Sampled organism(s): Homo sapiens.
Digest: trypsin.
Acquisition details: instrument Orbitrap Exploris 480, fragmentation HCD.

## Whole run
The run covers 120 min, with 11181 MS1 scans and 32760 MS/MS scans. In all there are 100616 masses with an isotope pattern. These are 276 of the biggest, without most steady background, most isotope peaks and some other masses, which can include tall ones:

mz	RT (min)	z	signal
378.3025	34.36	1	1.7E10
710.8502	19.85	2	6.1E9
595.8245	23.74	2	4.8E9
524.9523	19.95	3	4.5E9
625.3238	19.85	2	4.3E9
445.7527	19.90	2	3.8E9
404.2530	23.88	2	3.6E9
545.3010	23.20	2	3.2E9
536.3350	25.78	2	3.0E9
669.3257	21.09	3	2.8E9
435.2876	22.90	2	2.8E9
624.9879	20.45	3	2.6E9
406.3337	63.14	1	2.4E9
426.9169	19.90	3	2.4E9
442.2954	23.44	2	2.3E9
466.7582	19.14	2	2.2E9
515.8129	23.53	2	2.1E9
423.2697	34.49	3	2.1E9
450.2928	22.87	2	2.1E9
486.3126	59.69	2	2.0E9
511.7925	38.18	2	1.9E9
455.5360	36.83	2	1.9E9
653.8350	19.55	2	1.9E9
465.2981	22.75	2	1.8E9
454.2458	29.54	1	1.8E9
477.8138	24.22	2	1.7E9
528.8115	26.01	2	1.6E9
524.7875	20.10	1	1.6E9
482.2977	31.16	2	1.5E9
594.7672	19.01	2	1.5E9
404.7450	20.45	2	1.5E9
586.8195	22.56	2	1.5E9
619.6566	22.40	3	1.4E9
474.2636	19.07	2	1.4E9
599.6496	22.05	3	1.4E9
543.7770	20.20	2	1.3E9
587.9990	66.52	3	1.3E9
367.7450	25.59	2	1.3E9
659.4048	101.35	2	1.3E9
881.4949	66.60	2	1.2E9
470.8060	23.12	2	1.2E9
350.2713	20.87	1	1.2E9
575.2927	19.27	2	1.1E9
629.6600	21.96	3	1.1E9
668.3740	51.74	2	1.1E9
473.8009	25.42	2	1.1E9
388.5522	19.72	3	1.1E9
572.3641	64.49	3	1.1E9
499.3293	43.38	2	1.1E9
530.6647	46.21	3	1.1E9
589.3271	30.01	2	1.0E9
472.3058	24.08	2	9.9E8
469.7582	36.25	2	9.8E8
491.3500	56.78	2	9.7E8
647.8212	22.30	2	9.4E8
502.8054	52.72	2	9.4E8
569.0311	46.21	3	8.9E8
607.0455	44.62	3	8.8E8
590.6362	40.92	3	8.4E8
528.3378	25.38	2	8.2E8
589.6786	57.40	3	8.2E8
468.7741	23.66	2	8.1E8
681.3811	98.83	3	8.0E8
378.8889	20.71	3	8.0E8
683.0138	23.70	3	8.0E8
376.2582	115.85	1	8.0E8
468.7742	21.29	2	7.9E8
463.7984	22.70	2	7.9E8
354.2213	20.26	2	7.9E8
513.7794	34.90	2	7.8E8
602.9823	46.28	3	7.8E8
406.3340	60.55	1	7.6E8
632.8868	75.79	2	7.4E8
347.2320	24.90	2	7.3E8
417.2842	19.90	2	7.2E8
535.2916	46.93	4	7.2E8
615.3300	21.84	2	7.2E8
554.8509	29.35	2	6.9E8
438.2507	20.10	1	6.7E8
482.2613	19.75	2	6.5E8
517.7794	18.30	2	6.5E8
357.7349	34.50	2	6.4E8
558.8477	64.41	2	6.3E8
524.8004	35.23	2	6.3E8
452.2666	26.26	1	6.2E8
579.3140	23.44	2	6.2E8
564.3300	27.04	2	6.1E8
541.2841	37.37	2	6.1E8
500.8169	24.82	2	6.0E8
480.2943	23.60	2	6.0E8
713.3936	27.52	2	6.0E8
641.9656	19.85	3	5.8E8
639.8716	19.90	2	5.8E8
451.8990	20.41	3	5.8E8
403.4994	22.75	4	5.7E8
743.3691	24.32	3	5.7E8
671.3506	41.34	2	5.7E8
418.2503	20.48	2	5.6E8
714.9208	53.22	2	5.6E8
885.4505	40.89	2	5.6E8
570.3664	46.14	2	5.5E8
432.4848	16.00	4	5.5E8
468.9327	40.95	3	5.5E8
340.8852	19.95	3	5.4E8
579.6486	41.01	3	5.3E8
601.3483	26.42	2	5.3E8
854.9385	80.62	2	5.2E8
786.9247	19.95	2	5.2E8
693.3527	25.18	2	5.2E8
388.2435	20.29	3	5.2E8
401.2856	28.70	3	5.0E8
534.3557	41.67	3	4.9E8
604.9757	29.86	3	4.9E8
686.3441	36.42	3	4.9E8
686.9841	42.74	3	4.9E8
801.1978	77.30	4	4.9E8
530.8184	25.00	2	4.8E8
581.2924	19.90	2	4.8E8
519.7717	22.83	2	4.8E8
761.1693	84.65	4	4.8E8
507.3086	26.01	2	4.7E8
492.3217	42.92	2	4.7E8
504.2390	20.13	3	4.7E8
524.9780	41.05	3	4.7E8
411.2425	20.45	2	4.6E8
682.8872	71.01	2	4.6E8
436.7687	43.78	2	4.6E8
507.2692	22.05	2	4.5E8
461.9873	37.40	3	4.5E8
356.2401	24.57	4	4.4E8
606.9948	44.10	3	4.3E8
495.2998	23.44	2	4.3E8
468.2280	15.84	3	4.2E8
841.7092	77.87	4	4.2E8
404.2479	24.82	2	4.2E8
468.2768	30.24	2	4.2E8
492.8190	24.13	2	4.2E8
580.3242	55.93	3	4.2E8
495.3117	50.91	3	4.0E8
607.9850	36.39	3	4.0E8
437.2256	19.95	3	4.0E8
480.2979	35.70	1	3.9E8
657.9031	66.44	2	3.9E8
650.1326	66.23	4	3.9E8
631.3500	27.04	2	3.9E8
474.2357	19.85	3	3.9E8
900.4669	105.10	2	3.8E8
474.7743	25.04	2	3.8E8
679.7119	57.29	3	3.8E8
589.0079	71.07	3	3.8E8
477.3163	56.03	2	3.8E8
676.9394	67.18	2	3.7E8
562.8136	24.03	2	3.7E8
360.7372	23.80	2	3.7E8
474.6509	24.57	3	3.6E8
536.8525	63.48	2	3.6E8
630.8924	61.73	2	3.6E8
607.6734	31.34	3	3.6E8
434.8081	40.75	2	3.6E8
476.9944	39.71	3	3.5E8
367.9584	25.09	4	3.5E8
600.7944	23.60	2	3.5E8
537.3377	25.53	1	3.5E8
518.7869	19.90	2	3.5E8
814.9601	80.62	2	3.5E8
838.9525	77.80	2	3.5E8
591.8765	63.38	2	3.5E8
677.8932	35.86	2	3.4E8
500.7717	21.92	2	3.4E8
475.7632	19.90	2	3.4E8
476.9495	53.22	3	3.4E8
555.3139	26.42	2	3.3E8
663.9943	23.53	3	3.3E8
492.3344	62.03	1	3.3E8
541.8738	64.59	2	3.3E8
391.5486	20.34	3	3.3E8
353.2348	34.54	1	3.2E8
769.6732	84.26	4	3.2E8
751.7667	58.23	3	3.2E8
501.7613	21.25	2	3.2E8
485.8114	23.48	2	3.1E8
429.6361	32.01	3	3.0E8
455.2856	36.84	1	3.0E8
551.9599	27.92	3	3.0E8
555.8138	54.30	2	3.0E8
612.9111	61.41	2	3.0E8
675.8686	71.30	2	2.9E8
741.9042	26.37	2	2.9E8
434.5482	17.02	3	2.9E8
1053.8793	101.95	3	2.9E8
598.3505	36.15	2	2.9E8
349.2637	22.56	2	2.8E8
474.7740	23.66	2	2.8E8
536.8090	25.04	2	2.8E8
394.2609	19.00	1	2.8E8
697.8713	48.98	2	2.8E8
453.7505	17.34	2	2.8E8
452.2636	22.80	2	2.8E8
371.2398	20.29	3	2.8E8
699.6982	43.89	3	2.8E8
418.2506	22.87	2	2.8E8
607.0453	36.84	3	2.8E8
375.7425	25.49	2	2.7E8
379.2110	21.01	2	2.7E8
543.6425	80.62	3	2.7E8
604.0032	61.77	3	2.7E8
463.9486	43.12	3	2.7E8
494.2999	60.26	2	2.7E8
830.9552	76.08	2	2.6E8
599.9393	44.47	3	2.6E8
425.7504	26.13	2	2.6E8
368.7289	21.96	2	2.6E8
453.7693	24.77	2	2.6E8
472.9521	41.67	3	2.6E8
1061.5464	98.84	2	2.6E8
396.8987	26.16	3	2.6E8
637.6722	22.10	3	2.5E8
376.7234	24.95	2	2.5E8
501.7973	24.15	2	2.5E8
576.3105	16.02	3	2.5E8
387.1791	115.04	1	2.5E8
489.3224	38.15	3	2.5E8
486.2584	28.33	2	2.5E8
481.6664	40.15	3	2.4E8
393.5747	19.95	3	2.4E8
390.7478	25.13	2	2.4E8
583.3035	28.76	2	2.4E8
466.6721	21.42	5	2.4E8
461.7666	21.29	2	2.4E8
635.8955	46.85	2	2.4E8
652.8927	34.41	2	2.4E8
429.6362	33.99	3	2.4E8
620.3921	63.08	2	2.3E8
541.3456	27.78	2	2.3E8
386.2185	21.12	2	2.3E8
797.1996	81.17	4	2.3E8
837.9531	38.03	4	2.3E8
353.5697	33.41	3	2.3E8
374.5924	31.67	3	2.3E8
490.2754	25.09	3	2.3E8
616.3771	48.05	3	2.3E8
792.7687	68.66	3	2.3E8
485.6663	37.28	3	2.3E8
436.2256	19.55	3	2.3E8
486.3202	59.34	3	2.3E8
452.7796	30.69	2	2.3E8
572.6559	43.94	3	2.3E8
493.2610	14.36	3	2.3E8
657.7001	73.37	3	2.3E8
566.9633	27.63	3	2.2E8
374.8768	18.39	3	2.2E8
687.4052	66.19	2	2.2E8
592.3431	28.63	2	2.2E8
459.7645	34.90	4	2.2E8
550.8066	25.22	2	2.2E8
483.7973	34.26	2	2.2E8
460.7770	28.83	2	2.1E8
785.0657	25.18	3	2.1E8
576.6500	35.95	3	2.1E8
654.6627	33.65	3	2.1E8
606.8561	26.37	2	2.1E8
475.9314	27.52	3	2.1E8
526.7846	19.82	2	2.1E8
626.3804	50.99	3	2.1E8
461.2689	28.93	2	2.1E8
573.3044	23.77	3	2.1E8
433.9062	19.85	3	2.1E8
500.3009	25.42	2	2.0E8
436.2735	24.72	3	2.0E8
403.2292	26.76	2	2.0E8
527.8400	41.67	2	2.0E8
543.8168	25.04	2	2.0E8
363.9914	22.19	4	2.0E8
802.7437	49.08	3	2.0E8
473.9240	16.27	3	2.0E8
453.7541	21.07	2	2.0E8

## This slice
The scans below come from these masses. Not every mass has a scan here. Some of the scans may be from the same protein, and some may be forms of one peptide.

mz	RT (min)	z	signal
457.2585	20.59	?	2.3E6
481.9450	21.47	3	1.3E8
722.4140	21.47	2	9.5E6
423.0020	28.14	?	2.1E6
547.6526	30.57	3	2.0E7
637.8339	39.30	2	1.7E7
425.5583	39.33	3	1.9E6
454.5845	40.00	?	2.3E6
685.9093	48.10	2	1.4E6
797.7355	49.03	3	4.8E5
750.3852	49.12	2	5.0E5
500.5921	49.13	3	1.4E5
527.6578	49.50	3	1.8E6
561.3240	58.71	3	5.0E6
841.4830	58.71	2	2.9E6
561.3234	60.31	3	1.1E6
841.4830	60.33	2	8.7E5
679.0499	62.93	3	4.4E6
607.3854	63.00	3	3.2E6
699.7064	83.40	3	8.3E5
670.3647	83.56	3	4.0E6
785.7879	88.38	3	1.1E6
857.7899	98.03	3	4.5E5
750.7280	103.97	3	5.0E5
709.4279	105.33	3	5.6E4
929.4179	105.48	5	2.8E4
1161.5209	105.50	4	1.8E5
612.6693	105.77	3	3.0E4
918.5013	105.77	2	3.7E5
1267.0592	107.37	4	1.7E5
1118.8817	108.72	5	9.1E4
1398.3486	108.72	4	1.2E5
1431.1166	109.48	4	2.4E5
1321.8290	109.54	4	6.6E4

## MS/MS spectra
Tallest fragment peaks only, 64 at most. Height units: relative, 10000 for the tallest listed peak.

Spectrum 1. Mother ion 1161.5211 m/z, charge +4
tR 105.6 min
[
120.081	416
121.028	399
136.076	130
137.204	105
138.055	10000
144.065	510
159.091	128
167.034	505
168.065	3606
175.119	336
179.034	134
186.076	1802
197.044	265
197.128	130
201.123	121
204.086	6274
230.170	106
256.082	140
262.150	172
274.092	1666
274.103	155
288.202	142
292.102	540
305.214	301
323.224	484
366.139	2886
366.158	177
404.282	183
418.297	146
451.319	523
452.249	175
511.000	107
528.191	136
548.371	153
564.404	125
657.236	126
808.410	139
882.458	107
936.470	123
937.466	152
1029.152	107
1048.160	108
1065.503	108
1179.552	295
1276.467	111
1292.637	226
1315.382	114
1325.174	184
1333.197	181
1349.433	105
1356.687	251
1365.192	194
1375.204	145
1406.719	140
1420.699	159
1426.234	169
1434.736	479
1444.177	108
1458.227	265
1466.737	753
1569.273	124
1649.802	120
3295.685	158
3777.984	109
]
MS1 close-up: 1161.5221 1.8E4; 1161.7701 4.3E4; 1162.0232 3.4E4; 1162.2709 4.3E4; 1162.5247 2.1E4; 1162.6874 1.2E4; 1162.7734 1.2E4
Matched peaks: {"175.119": "y1", "262.150": "y2", "808.410": "y6", "936.470": "y7", "1065.503": "y8", "1179.552": "y9", "1292.637": "y10", "1420.699": "y11", "452.249": "b1", "937.466": "b6-NH3", "138.055": "oxonium HexNAc fragment", "144.065": "oxonium HexNAc fragment", "168.065": "oxonium HexNAc-2H2O", "186.076": "oxonium HexNAc-H2O", "204.086": "oxonium HexNAc", "274.092": "oxonium NeuAc-H2O", "292.102": "oxonium NeuAc", "366.139": "oxonium HexHexNAc", "528.191": "oxonium Hex2HexNAc", "657.236": "oxonium HexHexNAcNeuAc", "1365.192": "Y0++", "1466.737": "Y1++", "201.123": "int SL", "120.081": "immonium F", "159.091": "immonium W", "305.214": "whole tag"}
Top candidate: (+304.21)-M(+15.99)LN(+1913.68)TSSLLEQLNEQFNWVSR [90%]

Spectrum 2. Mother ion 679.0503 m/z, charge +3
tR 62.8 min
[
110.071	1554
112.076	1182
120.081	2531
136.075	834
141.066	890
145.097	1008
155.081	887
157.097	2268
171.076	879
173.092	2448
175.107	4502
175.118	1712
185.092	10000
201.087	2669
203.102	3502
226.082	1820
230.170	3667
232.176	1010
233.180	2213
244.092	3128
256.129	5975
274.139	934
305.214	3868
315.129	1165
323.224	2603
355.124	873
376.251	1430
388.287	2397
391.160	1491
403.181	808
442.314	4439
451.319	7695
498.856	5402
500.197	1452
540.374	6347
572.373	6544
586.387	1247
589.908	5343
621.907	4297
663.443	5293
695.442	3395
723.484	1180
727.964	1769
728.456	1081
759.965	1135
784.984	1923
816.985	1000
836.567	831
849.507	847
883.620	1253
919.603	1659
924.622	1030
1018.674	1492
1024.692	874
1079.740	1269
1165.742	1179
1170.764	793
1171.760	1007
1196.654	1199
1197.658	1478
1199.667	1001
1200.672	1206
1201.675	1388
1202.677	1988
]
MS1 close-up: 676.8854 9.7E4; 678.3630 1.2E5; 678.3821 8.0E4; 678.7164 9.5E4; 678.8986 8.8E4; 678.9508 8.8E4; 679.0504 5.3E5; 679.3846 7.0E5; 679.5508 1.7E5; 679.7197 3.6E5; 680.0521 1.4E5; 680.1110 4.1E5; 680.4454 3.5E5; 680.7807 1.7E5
Matched peaks: {"451.319": "y1", "883.620": "y2", "442.314": "y2++", "498.856": "y3++", "572.373": "y4++", "621.907": "y5++", "695.442": "y6++", "759.965": "y7++", "816.985": "y8++", "203.102": "b2", "274.139": "b3", "403.181": "b4", "1079.740": "y4-CH4SO", "540.374": "y4-CH4SO++", "589.908": "y5-CH4SO++", "663.443": "y6-CH4SO++", "727.964": "y7-CH4SO++", "784.984": "y8-CH4SO++", "185.092": "b2-H2O", "256.129": "b3-H2O", "500.197": "b5-NH3", "175.107": "a2", "145.097": "int TA-CO", "155.081": "int TA-H2O", "173.092": "int TA", "201.087": "int AE", "226.082": "int EN-H2O", "244.092": "int EN", "315.129": "int AEN", "391.160": "int NEF", "120.081": "immonium F", "305.214": "whole tag"}
Top candidate: TTAENEFVM(+15.99)LK(+304.21)K(+304.21) [99%]

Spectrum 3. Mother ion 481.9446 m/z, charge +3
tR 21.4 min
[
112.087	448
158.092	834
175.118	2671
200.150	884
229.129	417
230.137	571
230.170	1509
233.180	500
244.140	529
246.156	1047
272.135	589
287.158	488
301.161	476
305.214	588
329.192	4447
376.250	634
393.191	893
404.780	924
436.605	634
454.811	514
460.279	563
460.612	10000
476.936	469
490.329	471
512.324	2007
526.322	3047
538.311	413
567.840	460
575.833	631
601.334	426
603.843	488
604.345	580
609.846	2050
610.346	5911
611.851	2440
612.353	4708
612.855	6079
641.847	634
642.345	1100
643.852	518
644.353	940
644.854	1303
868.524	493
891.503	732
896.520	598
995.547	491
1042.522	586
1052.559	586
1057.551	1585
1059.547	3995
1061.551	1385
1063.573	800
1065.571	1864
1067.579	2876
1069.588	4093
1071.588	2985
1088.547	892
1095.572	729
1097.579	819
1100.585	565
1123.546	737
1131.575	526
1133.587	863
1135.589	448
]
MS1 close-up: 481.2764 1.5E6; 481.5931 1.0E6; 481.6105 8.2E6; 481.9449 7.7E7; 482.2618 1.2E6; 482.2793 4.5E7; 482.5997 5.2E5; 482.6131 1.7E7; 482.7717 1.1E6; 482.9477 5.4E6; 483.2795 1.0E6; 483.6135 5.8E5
Matched peaks: {"175.118": "y1", "246.156": "y2", "393.191": "y3", "376.250": "b1", "404.780": "b2++", "526.322": "b4++", "158.092": "y1-NH3", "229.129": "y2-NH3", "329.192": "y3-CH4SO", "460.612": "prec-CH4SO+++", "112.087": "immonium R-NH3", "305.214": "whole tag"}
Top candidate: (+304.21)-AK(+304.21)QDM(+15.99)AR [90%]

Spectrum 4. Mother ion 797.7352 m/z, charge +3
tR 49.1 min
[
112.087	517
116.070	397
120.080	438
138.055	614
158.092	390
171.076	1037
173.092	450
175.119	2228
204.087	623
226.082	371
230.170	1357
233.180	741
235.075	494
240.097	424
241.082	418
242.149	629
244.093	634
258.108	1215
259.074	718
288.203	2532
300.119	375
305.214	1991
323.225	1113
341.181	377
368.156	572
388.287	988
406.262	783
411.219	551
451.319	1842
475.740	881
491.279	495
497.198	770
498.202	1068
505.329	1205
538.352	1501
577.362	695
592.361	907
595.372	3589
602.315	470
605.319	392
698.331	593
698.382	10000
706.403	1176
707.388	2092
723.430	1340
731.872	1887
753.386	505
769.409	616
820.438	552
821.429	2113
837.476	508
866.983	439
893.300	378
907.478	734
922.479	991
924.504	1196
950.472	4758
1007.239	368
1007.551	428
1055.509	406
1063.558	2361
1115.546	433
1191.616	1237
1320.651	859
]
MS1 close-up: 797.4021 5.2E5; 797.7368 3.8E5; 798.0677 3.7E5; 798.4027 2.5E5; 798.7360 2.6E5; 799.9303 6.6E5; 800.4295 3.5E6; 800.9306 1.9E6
Matched peaks: {"451.319": "y1", "538.352": "y2", "595.372": "y3", "723.430": "y4", "837.476": "y5", "924.504": "y6", "406.262": "b1", "505.329": "b2", "592.361": "b3", "707.388": "b4", "821.429": "b5", "950.472": "b6", "1063.558": "b7", "1191.616": "b8", "1320.651": "b9", "577.362": "y3-H2O", "706.403": "y4-NH3", "907.478": "y6-NH3", "922.479": "a6", "226.082": "int NE-H2O", "235.075": "int M(+15.99)S", "240.097": "int QE-H2O", "242.149": "int LQ", "244.093": "int NE", "258.108": "int QE", "305.214": "whole tag"}
Top candidate: (+304.21)-TVSDNELQEM(+15.99)SNQGSK(+304.21) [99%]

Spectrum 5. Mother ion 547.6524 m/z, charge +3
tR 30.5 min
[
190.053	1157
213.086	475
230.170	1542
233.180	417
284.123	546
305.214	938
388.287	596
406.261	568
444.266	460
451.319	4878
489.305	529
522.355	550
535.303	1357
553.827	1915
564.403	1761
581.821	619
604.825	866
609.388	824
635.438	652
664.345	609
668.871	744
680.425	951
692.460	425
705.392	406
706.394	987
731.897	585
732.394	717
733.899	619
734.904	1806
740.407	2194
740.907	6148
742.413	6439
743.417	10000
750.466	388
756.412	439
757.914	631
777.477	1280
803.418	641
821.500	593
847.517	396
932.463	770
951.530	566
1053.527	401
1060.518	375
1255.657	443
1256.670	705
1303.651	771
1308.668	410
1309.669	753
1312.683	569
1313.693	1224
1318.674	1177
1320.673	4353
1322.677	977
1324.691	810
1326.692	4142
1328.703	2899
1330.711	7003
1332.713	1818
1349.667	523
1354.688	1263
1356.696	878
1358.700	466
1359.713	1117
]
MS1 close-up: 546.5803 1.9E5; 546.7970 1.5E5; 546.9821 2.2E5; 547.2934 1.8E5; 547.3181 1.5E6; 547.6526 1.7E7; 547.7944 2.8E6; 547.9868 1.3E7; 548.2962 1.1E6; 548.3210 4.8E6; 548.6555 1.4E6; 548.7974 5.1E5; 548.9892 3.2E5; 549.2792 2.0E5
Matched peaks: {"451.319": "y1", "564.403": "y2", "692.460": "y3", "821.500": "y4", "489.305": "y5++", "553.827": "y6++", "406.261": "b1", "535.303": "b2", "664.345": "b3", "803.418": "b4-NH3", "932.463": "b5-NH3", "1060.518": "b6-NH3", "305.214": "whole tag"}
Top candidate: (+304.21)-TEEREQIK(+304.21) [99%]

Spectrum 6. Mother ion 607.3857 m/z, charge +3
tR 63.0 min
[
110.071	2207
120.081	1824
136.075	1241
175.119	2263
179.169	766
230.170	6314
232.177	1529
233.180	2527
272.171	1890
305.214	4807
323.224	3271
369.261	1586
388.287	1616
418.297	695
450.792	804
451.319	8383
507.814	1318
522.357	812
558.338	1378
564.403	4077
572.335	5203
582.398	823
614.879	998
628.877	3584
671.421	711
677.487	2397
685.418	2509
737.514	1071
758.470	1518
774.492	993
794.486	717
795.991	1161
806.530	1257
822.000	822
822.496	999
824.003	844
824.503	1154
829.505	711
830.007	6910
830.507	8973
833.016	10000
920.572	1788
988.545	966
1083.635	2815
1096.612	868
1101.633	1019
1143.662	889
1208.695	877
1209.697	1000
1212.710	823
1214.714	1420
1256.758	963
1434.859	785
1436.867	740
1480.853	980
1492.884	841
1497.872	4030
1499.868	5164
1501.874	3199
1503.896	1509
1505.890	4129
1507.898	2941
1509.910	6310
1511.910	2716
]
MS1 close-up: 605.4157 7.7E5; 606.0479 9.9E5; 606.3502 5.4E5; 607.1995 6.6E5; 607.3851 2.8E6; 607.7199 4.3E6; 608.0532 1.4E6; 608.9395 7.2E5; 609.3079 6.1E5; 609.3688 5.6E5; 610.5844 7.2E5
Matched peaks: {"451.319": "y1", "564.403": "y2", "677.487": "y3", "806.530": "y4", "920.572": "y5", "1083.635": "y6", "737.514": "b1", "369.261": "b1++", "450.792": "b2++", "507.814": "b3++", "1143.662": "b4", "572.335": "b4++", "1256.758": "b5", "628.877": "b5++", "685.418": "b6++", "136.075": "immonium Y", "305.214": "whole tag"}
Top candidate: (+304.21)-K(+304.21)YNELLK(+304.21) [99%]

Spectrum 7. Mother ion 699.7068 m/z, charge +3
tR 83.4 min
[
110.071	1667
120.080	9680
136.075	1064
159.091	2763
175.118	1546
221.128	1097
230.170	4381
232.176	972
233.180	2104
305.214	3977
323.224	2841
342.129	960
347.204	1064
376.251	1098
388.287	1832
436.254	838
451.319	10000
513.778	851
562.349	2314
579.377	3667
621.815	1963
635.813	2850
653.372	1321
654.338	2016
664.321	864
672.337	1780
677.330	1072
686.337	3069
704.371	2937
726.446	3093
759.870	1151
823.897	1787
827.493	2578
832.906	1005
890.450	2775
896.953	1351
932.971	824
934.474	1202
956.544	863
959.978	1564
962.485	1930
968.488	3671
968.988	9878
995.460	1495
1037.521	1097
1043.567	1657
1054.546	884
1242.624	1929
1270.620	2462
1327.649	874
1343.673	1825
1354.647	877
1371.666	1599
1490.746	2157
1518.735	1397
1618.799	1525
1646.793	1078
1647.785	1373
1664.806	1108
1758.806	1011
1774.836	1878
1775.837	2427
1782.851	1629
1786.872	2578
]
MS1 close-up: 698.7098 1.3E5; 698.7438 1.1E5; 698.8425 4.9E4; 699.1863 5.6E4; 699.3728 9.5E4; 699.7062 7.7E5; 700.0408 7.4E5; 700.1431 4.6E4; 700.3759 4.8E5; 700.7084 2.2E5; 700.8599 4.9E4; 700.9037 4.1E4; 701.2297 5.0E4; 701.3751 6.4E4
Matched peaks: {"451.319": "y1", "579.377": "y2", "726.446": "y3", "827.493": "y4", "956.544": "y5", "1043.567": "y6", "436.254": "b1", "1054.546": "b5", "1270.620": "b7", "635.813": "b7++", "1371.666": "b8", "686.337": "b8++", "1518.735": "b9", "759.870": "b9++", "1646.793": "b10", "823.897": "b10++", "562.349": "y2-NH3", "513.778": "y6-NH3++", "704.371": "b3-NH3", "890.450": "b4-NH3", "1037.521": "b5-NH3", "1354.647": "b8-NH3", "677.330": "b8-H2O++", "1242.624": "a7", "1343.673": "a8", "1490.746": "a9", "1618.799": "a10", "120.080": "immonium F", "159.091": "immonium W", "305.214": "whole tag", "1647.785": "b10 13C"}
Top candidate: (+304.21)-MREWFSETFQK(+304.21) [99%]

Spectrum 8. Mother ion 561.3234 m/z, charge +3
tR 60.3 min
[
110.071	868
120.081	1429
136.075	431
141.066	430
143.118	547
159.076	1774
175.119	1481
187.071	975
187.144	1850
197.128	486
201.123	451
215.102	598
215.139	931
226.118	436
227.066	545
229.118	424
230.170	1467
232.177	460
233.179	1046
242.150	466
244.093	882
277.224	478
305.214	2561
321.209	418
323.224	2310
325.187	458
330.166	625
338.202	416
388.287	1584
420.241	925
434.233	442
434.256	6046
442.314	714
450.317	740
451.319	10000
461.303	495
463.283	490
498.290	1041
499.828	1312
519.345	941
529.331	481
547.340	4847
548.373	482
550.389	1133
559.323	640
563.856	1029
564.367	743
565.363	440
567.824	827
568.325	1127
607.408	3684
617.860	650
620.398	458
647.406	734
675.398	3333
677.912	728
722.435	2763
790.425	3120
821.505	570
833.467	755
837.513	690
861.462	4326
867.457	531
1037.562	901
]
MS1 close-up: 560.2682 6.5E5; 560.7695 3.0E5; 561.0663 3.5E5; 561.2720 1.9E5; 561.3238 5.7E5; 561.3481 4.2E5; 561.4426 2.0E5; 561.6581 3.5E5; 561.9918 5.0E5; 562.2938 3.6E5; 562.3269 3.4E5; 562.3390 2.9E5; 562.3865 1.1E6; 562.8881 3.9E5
Matched peaks: {"451.319": "y1", "550.389": "y2", "607.408": "y3", "722.435": "y4", "821.505": "y5", "434.256": "b1", "547.340": "b2", "675.398": "b3", "790.425": "b4", "861.462": "b5", "529.331": "b2-H2O", "519.345": "a2", "647.406": "a3", "833.467": "a5", "159.076": "int N(+0.98)A-CO", "187.071": "int N(+0.98)A", "215.102": "int VN(+0.98)", "242.150": "int IQ", "244.093": "int QN(+0.98)", "305.214": "whole tag"}
Top candidate: (+304.21)-EIQN(+0.98)AVN(+0.98)GVK(+304.21) [99%]

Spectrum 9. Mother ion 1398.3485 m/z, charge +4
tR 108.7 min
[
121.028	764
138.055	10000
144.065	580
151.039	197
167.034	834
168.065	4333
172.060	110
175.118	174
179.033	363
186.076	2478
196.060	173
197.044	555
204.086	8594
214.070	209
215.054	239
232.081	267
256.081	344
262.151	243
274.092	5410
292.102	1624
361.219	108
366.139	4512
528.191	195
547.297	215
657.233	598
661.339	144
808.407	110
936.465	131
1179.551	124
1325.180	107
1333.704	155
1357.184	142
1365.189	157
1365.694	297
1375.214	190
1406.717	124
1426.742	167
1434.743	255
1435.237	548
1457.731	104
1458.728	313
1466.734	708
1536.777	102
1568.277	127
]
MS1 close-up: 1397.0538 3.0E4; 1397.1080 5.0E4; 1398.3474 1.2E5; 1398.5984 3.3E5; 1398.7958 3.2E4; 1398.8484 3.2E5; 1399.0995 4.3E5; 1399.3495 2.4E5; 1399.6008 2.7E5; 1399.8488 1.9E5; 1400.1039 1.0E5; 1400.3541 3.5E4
Matched peaks: {"175.118": "y1", "262.151": "y2", "361.219": "y3", "547.297": "y4", "661.339": "y5", "808.407": "y6", "936.465": "y7", "1179.551": "y9", "138.055": "oxonium HexNAc fragment", "144.065": "oxonium HexNAc fragment", "168.065": "oxonium HexNAc-2H2O", "186.076": "oxonium HexNAc-H2O", "204.086": "oxonium HexNAc", "274.092": "oxonium NeuAc-H2O", "292.102": "oxonium NeuAc", "366.139": "oxonium HexHexNAc", "528.191": "oxonium Hex2HexNAc", "657.233": "oxonium HexHexNAcNeuAc", "1365.189": "Y0++", "1466.734": "Y1++", "1568.277": "Y2++", "1365.694": "Y0++ 13C"}
Top candidate: (+304.21)-M(+15.99)LN(+2861.00)TSSLLEQLNEQFNWVSR [90%]

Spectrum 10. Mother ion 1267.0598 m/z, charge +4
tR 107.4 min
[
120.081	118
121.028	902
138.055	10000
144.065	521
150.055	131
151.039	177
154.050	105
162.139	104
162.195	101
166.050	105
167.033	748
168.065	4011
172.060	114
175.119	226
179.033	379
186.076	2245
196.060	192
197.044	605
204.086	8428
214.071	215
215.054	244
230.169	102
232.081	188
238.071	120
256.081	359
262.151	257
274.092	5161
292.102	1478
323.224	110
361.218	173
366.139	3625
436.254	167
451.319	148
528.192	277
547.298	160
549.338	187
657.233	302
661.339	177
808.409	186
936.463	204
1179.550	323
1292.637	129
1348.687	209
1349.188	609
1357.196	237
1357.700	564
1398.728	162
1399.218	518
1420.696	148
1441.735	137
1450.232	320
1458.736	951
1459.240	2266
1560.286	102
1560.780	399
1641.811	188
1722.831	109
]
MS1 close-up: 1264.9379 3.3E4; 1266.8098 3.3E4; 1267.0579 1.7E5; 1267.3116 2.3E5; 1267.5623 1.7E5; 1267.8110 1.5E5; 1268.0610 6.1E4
Matched peaks: {"175.119": "y1", "262.151": "y2", "361.218": "y3", "547.298": "y4", "661.339": "y5", "808.409": "y6", "936.463": "y7", "1179.550": "y9", "1292.637": "y10", "1420.696": "y11", "436.254": "b1", "549.338": "b2", "138.055": "oxonium HexNAc fragment", "144.065": "oxonium HexNAc fragment", "168.065": "oxonium HexNAc-2H2O", "186.076": "oxonium HexNAc-H2O", "204.086": "oxonium HexNAc", "274.092": "oxonium NeuAc-H2O", "292.102": "oxonium NeuAc", "366.139": "oxonium HexHexNAc", "528.192": "oxonium Hex2HexNAc", "657.233": "oxonium HexHexNAcNeuAc", "1357.196": "Y0++", "1458.736": "Y1++", "1560.286": "Y2++", "120.081": "immonium F", "1357.700": "Y0++ 13C", "1459.240": "Y1++ 13C"}
Top candidate: (+304.21)-MLNTSSLLEQLNEQFNWVSR plus an N-glycan near 2352 Da; its composition is open [90%]

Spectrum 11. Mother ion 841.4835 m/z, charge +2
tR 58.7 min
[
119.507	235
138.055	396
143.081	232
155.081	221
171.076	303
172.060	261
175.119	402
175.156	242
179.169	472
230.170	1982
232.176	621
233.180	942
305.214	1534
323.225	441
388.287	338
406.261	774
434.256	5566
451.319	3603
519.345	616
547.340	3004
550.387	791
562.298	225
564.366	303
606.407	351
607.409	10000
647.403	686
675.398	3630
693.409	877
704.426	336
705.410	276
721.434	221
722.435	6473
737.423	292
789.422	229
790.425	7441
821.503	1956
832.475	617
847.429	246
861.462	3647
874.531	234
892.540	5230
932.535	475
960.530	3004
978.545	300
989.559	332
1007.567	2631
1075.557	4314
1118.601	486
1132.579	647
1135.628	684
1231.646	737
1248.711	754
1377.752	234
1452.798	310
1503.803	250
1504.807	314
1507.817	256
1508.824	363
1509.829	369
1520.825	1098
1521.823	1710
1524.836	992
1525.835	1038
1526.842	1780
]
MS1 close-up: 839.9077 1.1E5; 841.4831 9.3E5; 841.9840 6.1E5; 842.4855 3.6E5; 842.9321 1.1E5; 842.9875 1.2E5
Same neutral mass as scan 8, in a different charge state, but 2 min earlier. Recurring here: scan 8's b3, b4, b5, y1, y2, y3, y4 and y5.
Matched peaks: {"451.319": "y1", "550.387": "y2", "607.409": "y3", "722.435": "y4", "821.503": "y5", "892.540": "y6", "1007.567": "y7", "1135.628": "y8", "1248.711": "y9", "434.256": "b1", "547.340": "b2", "675.398": "b3", "790.425": "b4", "861.462": "b5", "960.530": "b6", "1075.557": "b7", "1132.579": "b8", "1231.646": "b9", "704.426": "y4-H2O", "705.410": "y4-NH3", "1118.601": "y8-NH3", "406.261": "a1", "519.345": "a2", "647.403": "a3", "932.535": "a6", "832.475": "prec-H2O++", "305.214": "whole tag"}
Top candidate: (+304.21)-EIQN(+0.98)AVN(+0.98)GVK(+304.21) [99%]

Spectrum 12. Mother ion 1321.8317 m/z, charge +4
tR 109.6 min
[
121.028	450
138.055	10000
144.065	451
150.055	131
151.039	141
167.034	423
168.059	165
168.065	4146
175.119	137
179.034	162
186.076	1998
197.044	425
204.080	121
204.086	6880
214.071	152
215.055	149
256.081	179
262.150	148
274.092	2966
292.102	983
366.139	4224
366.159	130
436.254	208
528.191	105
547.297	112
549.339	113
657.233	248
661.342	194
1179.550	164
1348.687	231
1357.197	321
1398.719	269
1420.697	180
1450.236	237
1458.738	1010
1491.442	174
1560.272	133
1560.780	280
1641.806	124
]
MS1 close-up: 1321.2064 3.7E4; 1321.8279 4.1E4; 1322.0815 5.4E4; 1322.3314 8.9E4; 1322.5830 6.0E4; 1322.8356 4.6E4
Matched peaks: {"175.119": "y1", "262.150": "y2", "547.297": "y4", "661.342": "y5", "1179.550": "y9", "1420.697": "y11", "436.254": "b1", "549.339": "b2", "138.055": "oxonium HexNAc fragment", "144.065": "oxonium HexNAc fragment", "168.065": "oxonium HexNAc-2H2O", "186.076": "oxonium HexNAc-H2O", "204.086": "oxonium HexNAc", "274.092": "oxonium NeuAc-H2O", "292.102": "oxonium NeuAc", "366.139": "oxonium HexHexNAc", "528.191": "oxonium Hex2HexNAc", "657.233": "oxonium HexHexNAcNeuAc", "1357.197": "Y0++", "1458.738": "Y1++", "1560.272": "Y2++", "1560.780": "Y2++ 13C"}
Top candidate: (+304.21)-MLN(+2569.90)TSSLLEQLNEQFNWVSR as its M+1 isotope [90%]

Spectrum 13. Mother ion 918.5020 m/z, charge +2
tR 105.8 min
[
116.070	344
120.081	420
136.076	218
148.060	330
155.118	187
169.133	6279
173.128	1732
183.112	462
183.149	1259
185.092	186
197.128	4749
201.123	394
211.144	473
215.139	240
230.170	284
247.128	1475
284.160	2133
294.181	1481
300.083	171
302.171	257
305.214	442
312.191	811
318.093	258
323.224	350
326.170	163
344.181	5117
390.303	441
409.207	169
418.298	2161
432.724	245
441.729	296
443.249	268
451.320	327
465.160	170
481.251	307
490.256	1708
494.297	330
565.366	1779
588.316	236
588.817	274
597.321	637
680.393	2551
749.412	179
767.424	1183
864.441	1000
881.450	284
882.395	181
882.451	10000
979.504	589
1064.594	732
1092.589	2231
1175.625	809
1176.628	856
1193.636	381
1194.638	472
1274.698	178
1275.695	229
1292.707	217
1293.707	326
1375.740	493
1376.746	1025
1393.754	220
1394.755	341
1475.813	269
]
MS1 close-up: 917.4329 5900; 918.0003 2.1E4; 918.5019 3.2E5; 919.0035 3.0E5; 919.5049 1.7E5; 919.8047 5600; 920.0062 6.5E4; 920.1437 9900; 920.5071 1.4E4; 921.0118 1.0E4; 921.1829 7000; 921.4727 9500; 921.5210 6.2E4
Matched peaks: {"148.060": "y1", "247.128": "y2", "344.181": "y3", "443.249": "y4", "418.298": "b1", "565.366": "b2", "680.393": "b3", "767.424": "b4", "882.451": "b5", "979.504": "b6", "1092.589": "b7", "1193.636": "b8", "1292.707": "b9", "1393.754": "b10", "326.170": "y3-H2O", "749.412": "b4-H2O", "864.441": "b5-H2O", "1175.625": "b8-H2O", "1274.698": "b9-H2O", "1375.740": "b10-H2O", "390.303": "a1", "1064.594": "a7", "169.133": "int VP-CO", "173.128": "int TV-CO", "183.112": "int TV-H2O", "183.149": "int PI-CO", "197.128": "int VP", "201.123": "int TV", "211.144": "int PI", "215.139": "int IT", "284.160": "int TVT-H2O", "294.181": "int PIT-H2O", "300.083": "int DSD-H2O", "302.171": "int TVT", "312.191": "int PIT", "318.093": "int DSD", "465.160": "int FDSD", "120.081": "immonium F", "305.214": "whole tag", "1176.628": "b8-H2O 13C", "1194.638": "b8 13C", "1275.695": "b9-H2O 13C", "1293.707": "b9 13C", "1394.755": "b10 13C"}
Top candidate: (+304.21)-LFDSDPITVTVPVE [99%]

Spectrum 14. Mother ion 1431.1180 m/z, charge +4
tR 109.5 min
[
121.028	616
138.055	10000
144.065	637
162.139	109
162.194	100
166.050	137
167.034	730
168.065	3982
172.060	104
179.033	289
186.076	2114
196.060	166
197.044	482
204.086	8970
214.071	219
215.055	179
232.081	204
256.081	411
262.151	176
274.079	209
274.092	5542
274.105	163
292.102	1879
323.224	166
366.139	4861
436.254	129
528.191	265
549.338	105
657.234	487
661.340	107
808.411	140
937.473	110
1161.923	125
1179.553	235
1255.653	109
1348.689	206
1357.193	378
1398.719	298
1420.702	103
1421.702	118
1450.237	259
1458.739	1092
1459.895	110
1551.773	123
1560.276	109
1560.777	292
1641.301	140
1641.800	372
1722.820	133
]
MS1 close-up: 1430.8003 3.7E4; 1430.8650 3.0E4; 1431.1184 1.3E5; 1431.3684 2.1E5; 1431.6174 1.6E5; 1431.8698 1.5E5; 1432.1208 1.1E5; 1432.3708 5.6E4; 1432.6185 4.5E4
Matched peaks: {"262.151": "y2", "661.340": "y5", "808.411": "y6", "1179.553": "y9", "1420.702": "y11", "436.254": "b1", "549.338": "b2", "138.055": "oxonium HexNAc fragment", "144.065": "oxonium HexNAc fragment", "168.065": "oxonium HexNAc-2H2O", "186.076": "oxonium HexNAc-H2O", "204.086": "oxonium HexNAc", "274.092": "oxonium NeuAc-H2O", "292.102": "oxonium NeuAc", "366.139": "oxonium HexHexNAc", "528.191": "oxonium Hex2HexNAc", "657.234": "oxonium HexHexNAcNeuAc", "1357.193": "Y0++", "1458.739": "Y1++", "1560.276": "Y2++", "1641.301": "Y3++", "1421.702": "y11 13C", "1560.777": "Y2++ 13C", "1641.800": "Y3++ 13C"}
Top candidate: (+304.21)-MLNTSSLLEQLNEQFNWVSR with an N-glycan of about 3008 Da, composition not settled [90%]

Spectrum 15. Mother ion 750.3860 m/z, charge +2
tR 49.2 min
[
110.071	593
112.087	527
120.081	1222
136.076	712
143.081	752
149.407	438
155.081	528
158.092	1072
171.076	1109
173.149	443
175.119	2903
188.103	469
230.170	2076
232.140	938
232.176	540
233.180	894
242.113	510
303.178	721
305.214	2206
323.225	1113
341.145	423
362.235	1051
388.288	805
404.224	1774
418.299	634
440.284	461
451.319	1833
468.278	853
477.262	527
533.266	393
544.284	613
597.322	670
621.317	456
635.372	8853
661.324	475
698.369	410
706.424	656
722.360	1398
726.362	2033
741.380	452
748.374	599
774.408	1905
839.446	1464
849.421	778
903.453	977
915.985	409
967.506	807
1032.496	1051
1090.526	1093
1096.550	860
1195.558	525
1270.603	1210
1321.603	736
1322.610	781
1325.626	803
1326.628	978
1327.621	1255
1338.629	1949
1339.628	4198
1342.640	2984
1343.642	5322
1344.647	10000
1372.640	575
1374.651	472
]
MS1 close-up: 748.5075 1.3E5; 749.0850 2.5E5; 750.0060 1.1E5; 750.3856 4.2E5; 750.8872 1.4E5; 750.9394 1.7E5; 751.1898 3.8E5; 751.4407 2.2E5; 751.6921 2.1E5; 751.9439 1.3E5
Matched peaks: {"175.119": "y1", "232.140": "y2", "303.178": "y3", "404.224": "y4", "533.266": "y5", "661.324": "y6", "774.408": "y7", "903.453": "y8", "1032.496": "y9", "468.278": "b1", "597.322": "b2", "726.362": "b3", "839.446": "b4", "967.506": "b5", "1096.550": "b6", "158.092": "y1-NH3", "440.284": "a1", "698.369": "a3", "741.380": "prec-H2O++", "112.087": "immonium R-NH3", "136.076": "immonium Y", "305.214": "whole tag"}
Top candidate: (+304.21)-YEELQQ(+0.98)TAGR [98%]

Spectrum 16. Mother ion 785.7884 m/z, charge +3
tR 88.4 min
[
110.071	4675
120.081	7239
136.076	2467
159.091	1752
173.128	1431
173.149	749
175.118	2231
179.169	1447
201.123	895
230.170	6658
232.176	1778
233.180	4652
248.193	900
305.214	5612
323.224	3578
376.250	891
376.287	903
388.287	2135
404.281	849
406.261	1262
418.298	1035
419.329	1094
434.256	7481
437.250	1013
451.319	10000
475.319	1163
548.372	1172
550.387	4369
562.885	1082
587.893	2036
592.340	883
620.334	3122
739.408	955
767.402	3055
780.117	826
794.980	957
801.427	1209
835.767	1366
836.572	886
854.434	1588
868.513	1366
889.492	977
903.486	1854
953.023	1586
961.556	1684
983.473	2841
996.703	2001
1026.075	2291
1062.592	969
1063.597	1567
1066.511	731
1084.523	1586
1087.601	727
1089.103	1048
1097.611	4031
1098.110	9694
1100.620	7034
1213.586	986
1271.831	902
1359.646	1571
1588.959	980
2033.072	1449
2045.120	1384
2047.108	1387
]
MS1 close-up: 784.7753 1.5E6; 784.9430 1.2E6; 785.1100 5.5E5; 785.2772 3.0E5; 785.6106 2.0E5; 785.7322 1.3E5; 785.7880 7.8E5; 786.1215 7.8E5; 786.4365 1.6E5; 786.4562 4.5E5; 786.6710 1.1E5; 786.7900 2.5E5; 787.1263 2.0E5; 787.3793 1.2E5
Matched peaks: none
Top candidate: unidentified

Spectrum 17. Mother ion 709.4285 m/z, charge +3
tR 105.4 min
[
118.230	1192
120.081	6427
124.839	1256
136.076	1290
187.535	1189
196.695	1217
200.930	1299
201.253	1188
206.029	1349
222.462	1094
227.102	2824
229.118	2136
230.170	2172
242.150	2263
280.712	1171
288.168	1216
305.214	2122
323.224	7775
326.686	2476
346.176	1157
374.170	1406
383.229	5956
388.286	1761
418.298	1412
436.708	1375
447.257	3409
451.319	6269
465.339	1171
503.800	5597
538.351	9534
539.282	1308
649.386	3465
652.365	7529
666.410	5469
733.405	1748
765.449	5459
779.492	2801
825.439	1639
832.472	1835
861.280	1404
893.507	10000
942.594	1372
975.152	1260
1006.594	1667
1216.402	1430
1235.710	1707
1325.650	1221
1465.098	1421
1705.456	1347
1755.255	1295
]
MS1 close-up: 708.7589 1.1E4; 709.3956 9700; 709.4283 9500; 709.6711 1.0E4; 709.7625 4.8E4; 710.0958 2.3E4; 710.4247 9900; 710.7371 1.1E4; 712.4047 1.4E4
Matched peaks: {"451.319": "y1", "538.351": "y2", "666.410": "y3", "779.492": "y4", "539.282": "b2", "652.365": "b3", "765.449": "b4", "893.507": "b5", "1006.594": "b6", "649.386": "y3-NH3", "942.594": "b6-CH4SO", "305.214": "whole tag"}
Top candidate: (+304.21)-M(+15.99)SLLQLVEILQSK(+304.21) [99%]

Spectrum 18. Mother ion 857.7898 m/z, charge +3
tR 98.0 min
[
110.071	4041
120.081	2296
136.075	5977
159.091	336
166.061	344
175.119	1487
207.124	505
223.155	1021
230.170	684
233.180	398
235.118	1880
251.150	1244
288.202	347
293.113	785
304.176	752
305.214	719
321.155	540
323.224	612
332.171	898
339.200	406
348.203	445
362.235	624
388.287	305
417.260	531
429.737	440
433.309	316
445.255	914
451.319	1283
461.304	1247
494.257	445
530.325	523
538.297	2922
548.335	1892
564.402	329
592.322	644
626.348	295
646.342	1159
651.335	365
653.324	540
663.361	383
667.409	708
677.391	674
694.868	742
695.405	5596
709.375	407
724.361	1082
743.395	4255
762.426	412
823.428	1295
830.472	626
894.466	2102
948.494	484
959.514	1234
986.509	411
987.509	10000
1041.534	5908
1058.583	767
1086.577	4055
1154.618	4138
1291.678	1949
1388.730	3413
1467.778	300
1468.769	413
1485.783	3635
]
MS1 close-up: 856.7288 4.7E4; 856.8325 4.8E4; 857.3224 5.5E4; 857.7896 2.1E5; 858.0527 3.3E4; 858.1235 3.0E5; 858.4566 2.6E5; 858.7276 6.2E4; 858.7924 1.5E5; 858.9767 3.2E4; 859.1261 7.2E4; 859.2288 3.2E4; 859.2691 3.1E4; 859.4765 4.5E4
Matched peaks: {"175.119": "y1", "538.297": "y4", "653.324": "y5", "724.361": "y6", "823.428": "y7", "894.466": "y8", "1041.534": "y9", "1154.618": "y10", "1291.678": "y11", "646.342": "y11++", "1388.730": "y12", "694.868": "y12++", "1485.783": "y13", "743.395": "y13++", "362.235": "b1", "461.304": "b2", "548.335": "b3", "695.405": "b4", "987.509": "b6", "1086.577": "b7", "709.375": "b10++", "321.155": "y2-NH3", "1467.778": "y13-H2O", "1468.769": "y13-NH3", "530.325": "b3-H2O", "677.391": "b4-H2O", "433.309": "a2", "667.409": "a4", "959.514": "a6", "1058.583": "a7", "207.124": "int PH-CO", "223.155": "int HL-CO", "235.118": "int PH", "251.150": "int HL", "293.113": "int YE", "332.171": "int PPH", "348.203": "int PHL", "445.255": "int PPHL", "592.322": "int PPHLF", "663.361": "int PPHLFA", "110.071": "immonium H", "120.081": "immonium F", "136.075": "immonium Y", "305.214": "whole tag"}
Top candidate: (+304.21)-GVSFYEVPPHLFAVADTVYR [99%]

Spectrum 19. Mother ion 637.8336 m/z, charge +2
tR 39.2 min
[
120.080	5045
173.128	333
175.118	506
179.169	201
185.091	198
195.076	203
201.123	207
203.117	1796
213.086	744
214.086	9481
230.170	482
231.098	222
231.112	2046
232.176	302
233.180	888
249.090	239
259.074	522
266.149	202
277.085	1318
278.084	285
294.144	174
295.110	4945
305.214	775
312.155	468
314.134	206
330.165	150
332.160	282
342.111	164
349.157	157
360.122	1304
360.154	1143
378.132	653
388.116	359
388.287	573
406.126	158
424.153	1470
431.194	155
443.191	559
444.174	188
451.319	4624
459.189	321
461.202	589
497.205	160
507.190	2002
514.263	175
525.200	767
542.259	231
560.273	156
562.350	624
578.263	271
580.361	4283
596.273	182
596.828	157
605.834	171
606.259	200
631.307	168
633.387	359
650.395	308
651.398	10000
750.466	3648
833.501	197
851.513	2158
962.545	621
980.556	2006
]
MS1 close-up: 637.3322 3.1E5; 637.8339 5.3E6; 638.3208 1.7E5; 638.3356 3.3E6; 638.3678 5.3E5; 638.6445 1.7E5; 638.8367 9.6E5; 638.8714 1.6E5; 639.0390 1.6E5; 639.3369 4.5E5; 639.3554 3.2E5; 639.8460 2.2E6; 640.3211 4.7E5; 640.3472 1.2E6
Matched peaks: {"451.319": "y1", "580.361": "y2", "651.398": "y3", "750.466": "y4", "851.513": "y5", "980.556": "y6", "295.110": "b2", "424.153": "b3", "525.200": "b4", "562.350": "y2-H2O", "633.387": "y3-H2O", "833.501": "y5-H2O", "962.545": "y6-H2O", "231.112": "b2-CH4SO", "360.154": "b3-CH4SO", "461.202": "b4-CH4SO", "507.190": "b4-H2O", "560.273": "b5-CH4SO", "606.259": "b5-H2O", "631.307": "b6-CH4SO", "497.205": "a4", "605.834": "prec-CH4SO++", "173.128": "int TV-CO", "201.123": "int TV", "213.086": "int ET-H2O", "231.098": "int ET", "249.090": "int M(+15.99)E-CO", "259.074": "int M(+15.99)E-H2O", "277.085": "int M(+15.99)E", "312.155": "int ETV-H2O", "330.165": "int ETV", "360.122": "int M(+15.99)ET-H2O", "378.132": "int M(+15.99)ET", "120.080": "immonium F", "305.214": "whole tag"}
Top candidate: FM(+15.99)ETVAEK(+304.21) [99%]

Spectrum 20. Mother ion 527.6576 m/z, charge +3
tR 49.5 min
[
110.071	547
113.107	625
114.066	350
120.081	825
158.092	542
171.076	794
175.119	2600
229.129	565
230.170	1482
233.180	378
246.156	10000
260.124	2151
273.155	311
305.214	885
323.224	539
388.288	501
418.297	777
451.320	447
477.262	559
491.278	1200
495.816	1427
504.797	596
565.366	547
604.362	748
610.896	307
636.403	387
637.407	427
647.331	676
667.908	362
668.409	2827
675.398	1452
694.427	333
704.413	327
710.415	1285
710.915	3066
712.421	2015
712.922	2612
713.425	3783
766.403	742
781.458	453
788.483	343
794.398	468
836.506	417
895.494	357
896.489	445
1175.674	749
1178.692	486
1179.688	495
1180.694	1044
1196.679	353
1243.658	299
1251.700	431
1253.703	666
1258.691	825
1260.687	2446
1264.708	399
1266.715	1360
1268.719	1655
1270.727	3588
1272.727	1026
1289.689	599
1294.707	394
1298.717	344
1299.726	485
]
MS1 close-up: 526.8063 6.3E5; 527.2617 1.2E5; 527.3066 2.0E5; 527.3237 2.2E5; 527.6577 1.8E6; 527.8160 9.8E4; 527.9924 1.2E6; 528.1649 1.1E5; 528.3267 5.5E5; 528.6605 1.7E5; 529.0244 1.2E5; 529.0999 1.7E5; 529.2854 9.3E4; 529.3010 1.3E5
Matched peaks: {"175.119": "y1", "246.156": "y2", "491.278": "b2", "604.362": "b3", "675.398": "b4", "788.483": "b5", "610.896": "b6++", "668.409": "b7++", "158.092": "y1-NH3", "229.129": "y2-NH3", "305.214": "whole tag"}
Top candidate: (+304.21)-GELALK(+304.21)DAR [99%]

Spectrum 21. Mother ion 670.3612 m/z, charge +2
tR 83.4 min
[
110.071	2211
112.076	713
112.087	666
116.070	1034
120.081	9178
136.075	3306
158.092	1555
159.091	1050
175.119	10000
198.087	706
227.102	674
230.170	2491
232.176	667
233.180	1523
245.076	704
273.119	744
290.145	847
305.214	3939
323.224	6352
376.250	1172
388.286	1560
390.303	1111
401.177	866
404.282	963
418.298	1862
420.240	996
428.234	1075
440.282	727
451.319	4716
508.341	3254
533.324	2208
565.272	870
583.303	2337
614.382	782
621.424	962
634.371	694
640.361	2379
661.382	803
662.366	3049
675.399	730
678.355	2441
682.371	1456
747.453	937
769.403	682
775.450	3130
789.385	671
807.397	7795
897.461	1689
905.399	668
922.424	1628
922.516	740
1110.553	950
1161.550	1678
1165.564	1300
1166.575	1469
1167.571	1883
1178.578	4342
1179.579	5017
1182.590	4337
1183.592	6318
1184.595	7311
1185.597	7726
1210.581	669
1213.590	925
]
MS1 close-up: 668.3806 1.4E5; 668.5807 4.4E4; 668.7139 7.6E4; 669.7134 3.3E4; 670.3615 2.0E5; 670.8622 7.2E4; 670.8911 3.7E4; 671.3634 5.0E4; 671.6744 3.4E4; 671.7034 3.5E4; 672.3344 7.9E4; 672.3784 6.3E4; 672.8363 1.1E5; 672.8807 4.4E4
Matched peaks: {"175.119": "y1", "290.145": "y2", "565.272": "y4", "678.355": "y5", "807.397": "y6", "922.424": "y7", "418.298": "b1", "533.324": "b2", "662.366": "b3", "775.450": "b4", "922.516": "b5", "158.092": "y1-NH3", "273.119": "y2-NH3", "401.177": "y3-NH3", "789.385": "y6-H2O", "905.399": "y7-NH3", "390.303": "a1", "634.371": "a3", "747.453": "a4", "112.087": "immonium R-NH3", "120.081": "immonium F", "305.214": "whole tag"}
Top candidate: (+304.21)-IDELFQDR [99%]

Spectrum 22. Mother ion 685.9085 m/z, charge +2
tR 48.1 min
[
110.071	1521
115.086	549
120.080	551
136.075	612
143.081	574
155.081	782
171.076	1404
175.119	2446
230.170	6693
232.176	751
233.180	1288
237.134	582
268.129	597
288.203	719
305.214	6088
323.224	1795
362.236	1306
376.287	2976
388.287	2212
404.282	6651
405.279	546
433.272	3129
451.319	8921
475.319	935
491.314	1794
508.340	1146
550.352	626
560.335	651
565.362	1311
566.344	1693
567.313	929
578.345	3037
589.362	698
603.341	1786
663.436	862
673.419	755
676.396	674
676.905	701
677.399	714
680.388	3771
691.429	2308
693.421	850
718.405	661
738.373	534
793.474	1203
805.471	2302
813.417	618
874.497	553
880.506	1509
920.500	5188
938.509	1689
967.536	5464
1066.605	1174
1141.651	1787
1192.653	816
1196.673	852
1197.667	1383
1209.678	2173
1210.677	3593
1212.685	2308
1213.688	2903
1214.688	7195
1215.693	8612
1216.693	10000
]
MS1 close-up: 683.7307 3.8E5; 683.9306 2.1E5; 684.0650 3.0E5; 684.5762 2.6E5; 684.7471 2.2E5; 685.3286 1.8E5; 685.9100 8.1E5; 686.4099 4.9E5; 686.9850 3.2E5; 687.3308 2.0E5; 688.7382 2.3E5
Matched peaks: {"451.319": "y1", "566.344": "y2", "680.388": "y3", "793.474": "y4", "880.506": "y5", "967.536": "y6", "404.282": "b1", "491.314": "b2", "578.345": "b3", "691.429": "b4", "805.471": "b5", "920.500": "b6", "560.335": "b3-H2O", "673.419": "b4-H2O", "376.287": "a1", "550.352": "a3", "663.436": "a4", "676.905": "prec-H2O++", "677.399": "prec-NH3++", "305.214": "whole tag"}
Top candidate: (+304.21)-VSSINDK(+304.21) [99%]

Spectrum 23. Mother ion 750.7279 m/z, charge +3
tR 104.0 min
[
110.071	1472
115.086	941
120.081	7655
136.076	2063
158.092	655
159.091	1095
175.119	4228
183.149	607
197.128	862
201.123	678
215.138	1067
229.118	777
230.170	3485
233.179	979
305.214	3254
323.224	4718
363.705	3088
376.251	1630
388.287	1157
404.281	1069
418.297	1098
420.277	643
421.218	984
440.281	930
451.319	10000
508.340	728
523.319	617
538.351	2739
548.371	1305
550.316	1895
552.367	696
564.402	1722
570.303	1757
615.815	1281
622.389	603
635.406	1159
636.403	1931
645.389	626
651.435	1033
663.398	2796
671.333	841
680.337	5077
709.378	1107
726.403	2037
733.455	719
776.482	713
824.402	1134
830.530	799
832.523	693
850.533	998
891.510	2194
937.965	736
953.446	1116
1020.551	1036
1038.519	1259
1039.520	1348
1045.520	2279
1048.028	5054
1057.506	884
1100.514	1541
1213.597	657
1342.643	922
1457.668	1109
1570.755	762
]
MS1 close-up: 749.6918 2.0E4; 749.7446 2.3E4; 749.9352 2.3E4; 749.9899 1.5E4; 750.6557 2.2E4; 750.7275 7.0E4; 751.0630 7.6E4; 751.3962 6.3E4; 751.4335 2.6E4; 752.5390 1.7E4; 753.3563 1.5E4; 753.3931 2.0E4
Matched peaks: {"175.119": "y1", "570.303": "y4", "726.403": "y5", "363.705": "y5++", "421.218": "y6++", "615.815": "y9++", "680.337": "y10++", "937.965": "y15++", "376.251": "b1", "550.316": "b3", "663.398": "b4", "776.482": "b5", "891.510": "b6", "1020.551": "b7", "158.092": "y1-NH3", "709.378": "y5-NH3", "824.402": "y6-NH3", "953.446": "y7-NH3", "1100.514": "y8-NH3", "1213.597": "y9-NH3", "1342.643": "y10-NH3", "671.333": "y10-H2O++", "1457.668": "y11-NH3", "1570.755": "y12-NH3", "645.389": "b4-H2O", "635.406": "a4", "201.123": "int SI", "229.118": "int ID", "120.081": "immonium F", "305.214": "whole tag"}
Top candidate: (+304.21)-ASSIIDELFQ(+0.98)DRFFTR [99%]

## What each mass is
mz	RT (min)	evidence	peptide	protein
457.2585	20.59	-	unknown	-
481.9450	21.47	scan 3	(+304.21)-AK(+304.21)QDM(+15.99)AR	KRT5 (or a close relative), a contaminant
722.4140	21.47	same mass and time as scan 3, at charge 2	(+304.21)-AK(+304.21)QDM(+15.99)AR	KRT5 (or a close relative), a contaminant
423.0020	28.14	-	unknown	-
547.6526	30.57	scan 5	(+304.21)-TEEREQIK(+304.21)	KRT5 (or a close relative), a contaminant
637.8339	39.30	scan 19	FM(+15.99)ETVAEK(+304.21)	CLU
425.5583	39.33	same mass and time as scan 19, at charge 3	FM(+15.99)ETVAEK(+304.21)	CLU
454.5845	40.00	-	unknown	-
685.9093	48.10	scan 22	(+304.21)-VSSINDK(+304.21)	MYO1C
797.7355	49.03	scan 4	(+304.21)-TVSDNELQEM(+15.99)SNQGSK(+304.21)	CLU
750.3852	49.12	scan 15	(+304.21)-YEELQQ(+0.98)TAGR	KRT5 (or a close relative), a contaminant
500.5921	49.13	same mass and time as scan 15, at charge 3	(+304.21)-YEELQQ(+0.98)TAGR	KRT5 (or a close relative), a contaminant
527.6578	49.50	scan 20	(+304.21)-GELALK(+304.21)DAR	KRT5 (or a close relative), a contaminant
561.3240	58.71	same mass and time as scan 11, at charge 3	(+304.21)-EIQN(+0.98)AVN(+0.98)GVK(+304.21)	CLU
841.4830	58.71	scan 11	(+304.21)-EIQN(+0.98)AVN(+0.98)GVK(+304.21)	CLU
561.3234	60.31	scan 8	(+304.21)-EIQN(+0.98)AVN(+0.98)GVK(+304.21)	CLU
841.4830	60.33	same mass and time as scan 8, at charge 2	(+304.21)-EIQN(+0.98)AVN(+0.98)GVK(+304.21)	CLU
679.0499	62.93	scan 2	TTAENEFVM(+15.99)LK(+304.21)K(+304.21)	KRT5 (or a close relative), a contaminant
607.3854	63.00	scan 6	(+304.21)-K(+304.21)YNELLK(+304.21)	CLU
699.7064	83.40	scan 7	(+304.21)-MREWFSETFQK(+304.21)	APOC1
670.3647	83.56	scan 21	(+304.21)-IDELFQDR	CLU
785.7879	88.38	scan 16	unknown	-
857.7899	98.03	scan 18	(+304.21)-GVSFYEVPPHLFAVADTVYR	MYO1C
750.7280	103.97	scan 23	(+304.21)-ASSIIDELFQ(+0.98)DRFFTR	CLU
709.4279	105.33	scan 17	(+304.21)-M(+15.99)SLLQLVEILQSK(+304.21)	MYO1C
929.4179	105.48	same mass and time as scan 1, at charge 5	(+304.21)-M(+15.99)LN(+1913.68)TSSLLEQLNEQFNWVSR	CLU
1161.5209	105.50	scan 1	(+304.21)-M(+15.99)LN(+1913.68)TSSLLEQLNEQFNWVSR	CLU
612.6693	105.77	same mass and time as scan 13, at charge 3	(+304.21)-LFDSDPITVTVPVE	CLU
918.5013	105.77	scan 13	(+304.21)-LFDSDPITVTVPVE	CLU
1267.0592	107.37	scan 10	(+304.21)-MLNTSSLLEQLNEQFNWVSR, glycosylated (about 2352 Da of glycan, composition uncertain)	CLU
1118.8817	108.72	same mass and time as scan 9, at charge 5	(+304.21)-M(+15.99)LN(+2861.00)TSSLLEQLNEQFNWVSR	CLU
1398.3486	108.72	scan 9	(+304.21)-M(+15.99)LN(+2861.00)TSSLLEQLNEQFNWVSR	CLU
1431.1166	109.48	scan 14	(+304.21)-MLNTSSLLEQLNEQFNWVSR carrying about 3008 Da of N-glycan of unsettled composition	CLU
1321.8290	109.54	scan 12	(+304.21)-MLN(+2569.90)TSSLLEQLNEQFNWVSR as its M+1 isotope	CLU

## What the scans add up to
- Scans 1, 4, 6, 8, 9, 10, 11, 12, 13, 14, 19, 21 and 23: 8 peptides of Clusterin (CLU, P10909). These scans cover residues 25-40, 45-54, 183-198, 340-346, 352-371, 409-422 and 430-437 of its 449 residues.
- Scans 2, 3, 5, 15 and 20: 5 peptides of Keratin, type II cytoskeletal 5 (KRT5, P13647), a common contaminant. These scans cover residues 166-173, 266-277, 365-374, 421-429 and 442-448 of its 590 residues. 3 of the peptides could also come from a close relative.
- Scans 17, 18 and 22: 3 peptides of Unconventional myosin-Ic (MYO1C, O00159). These scans cover residues 106-125, 275-281 and 606-618 of its 1063 residues.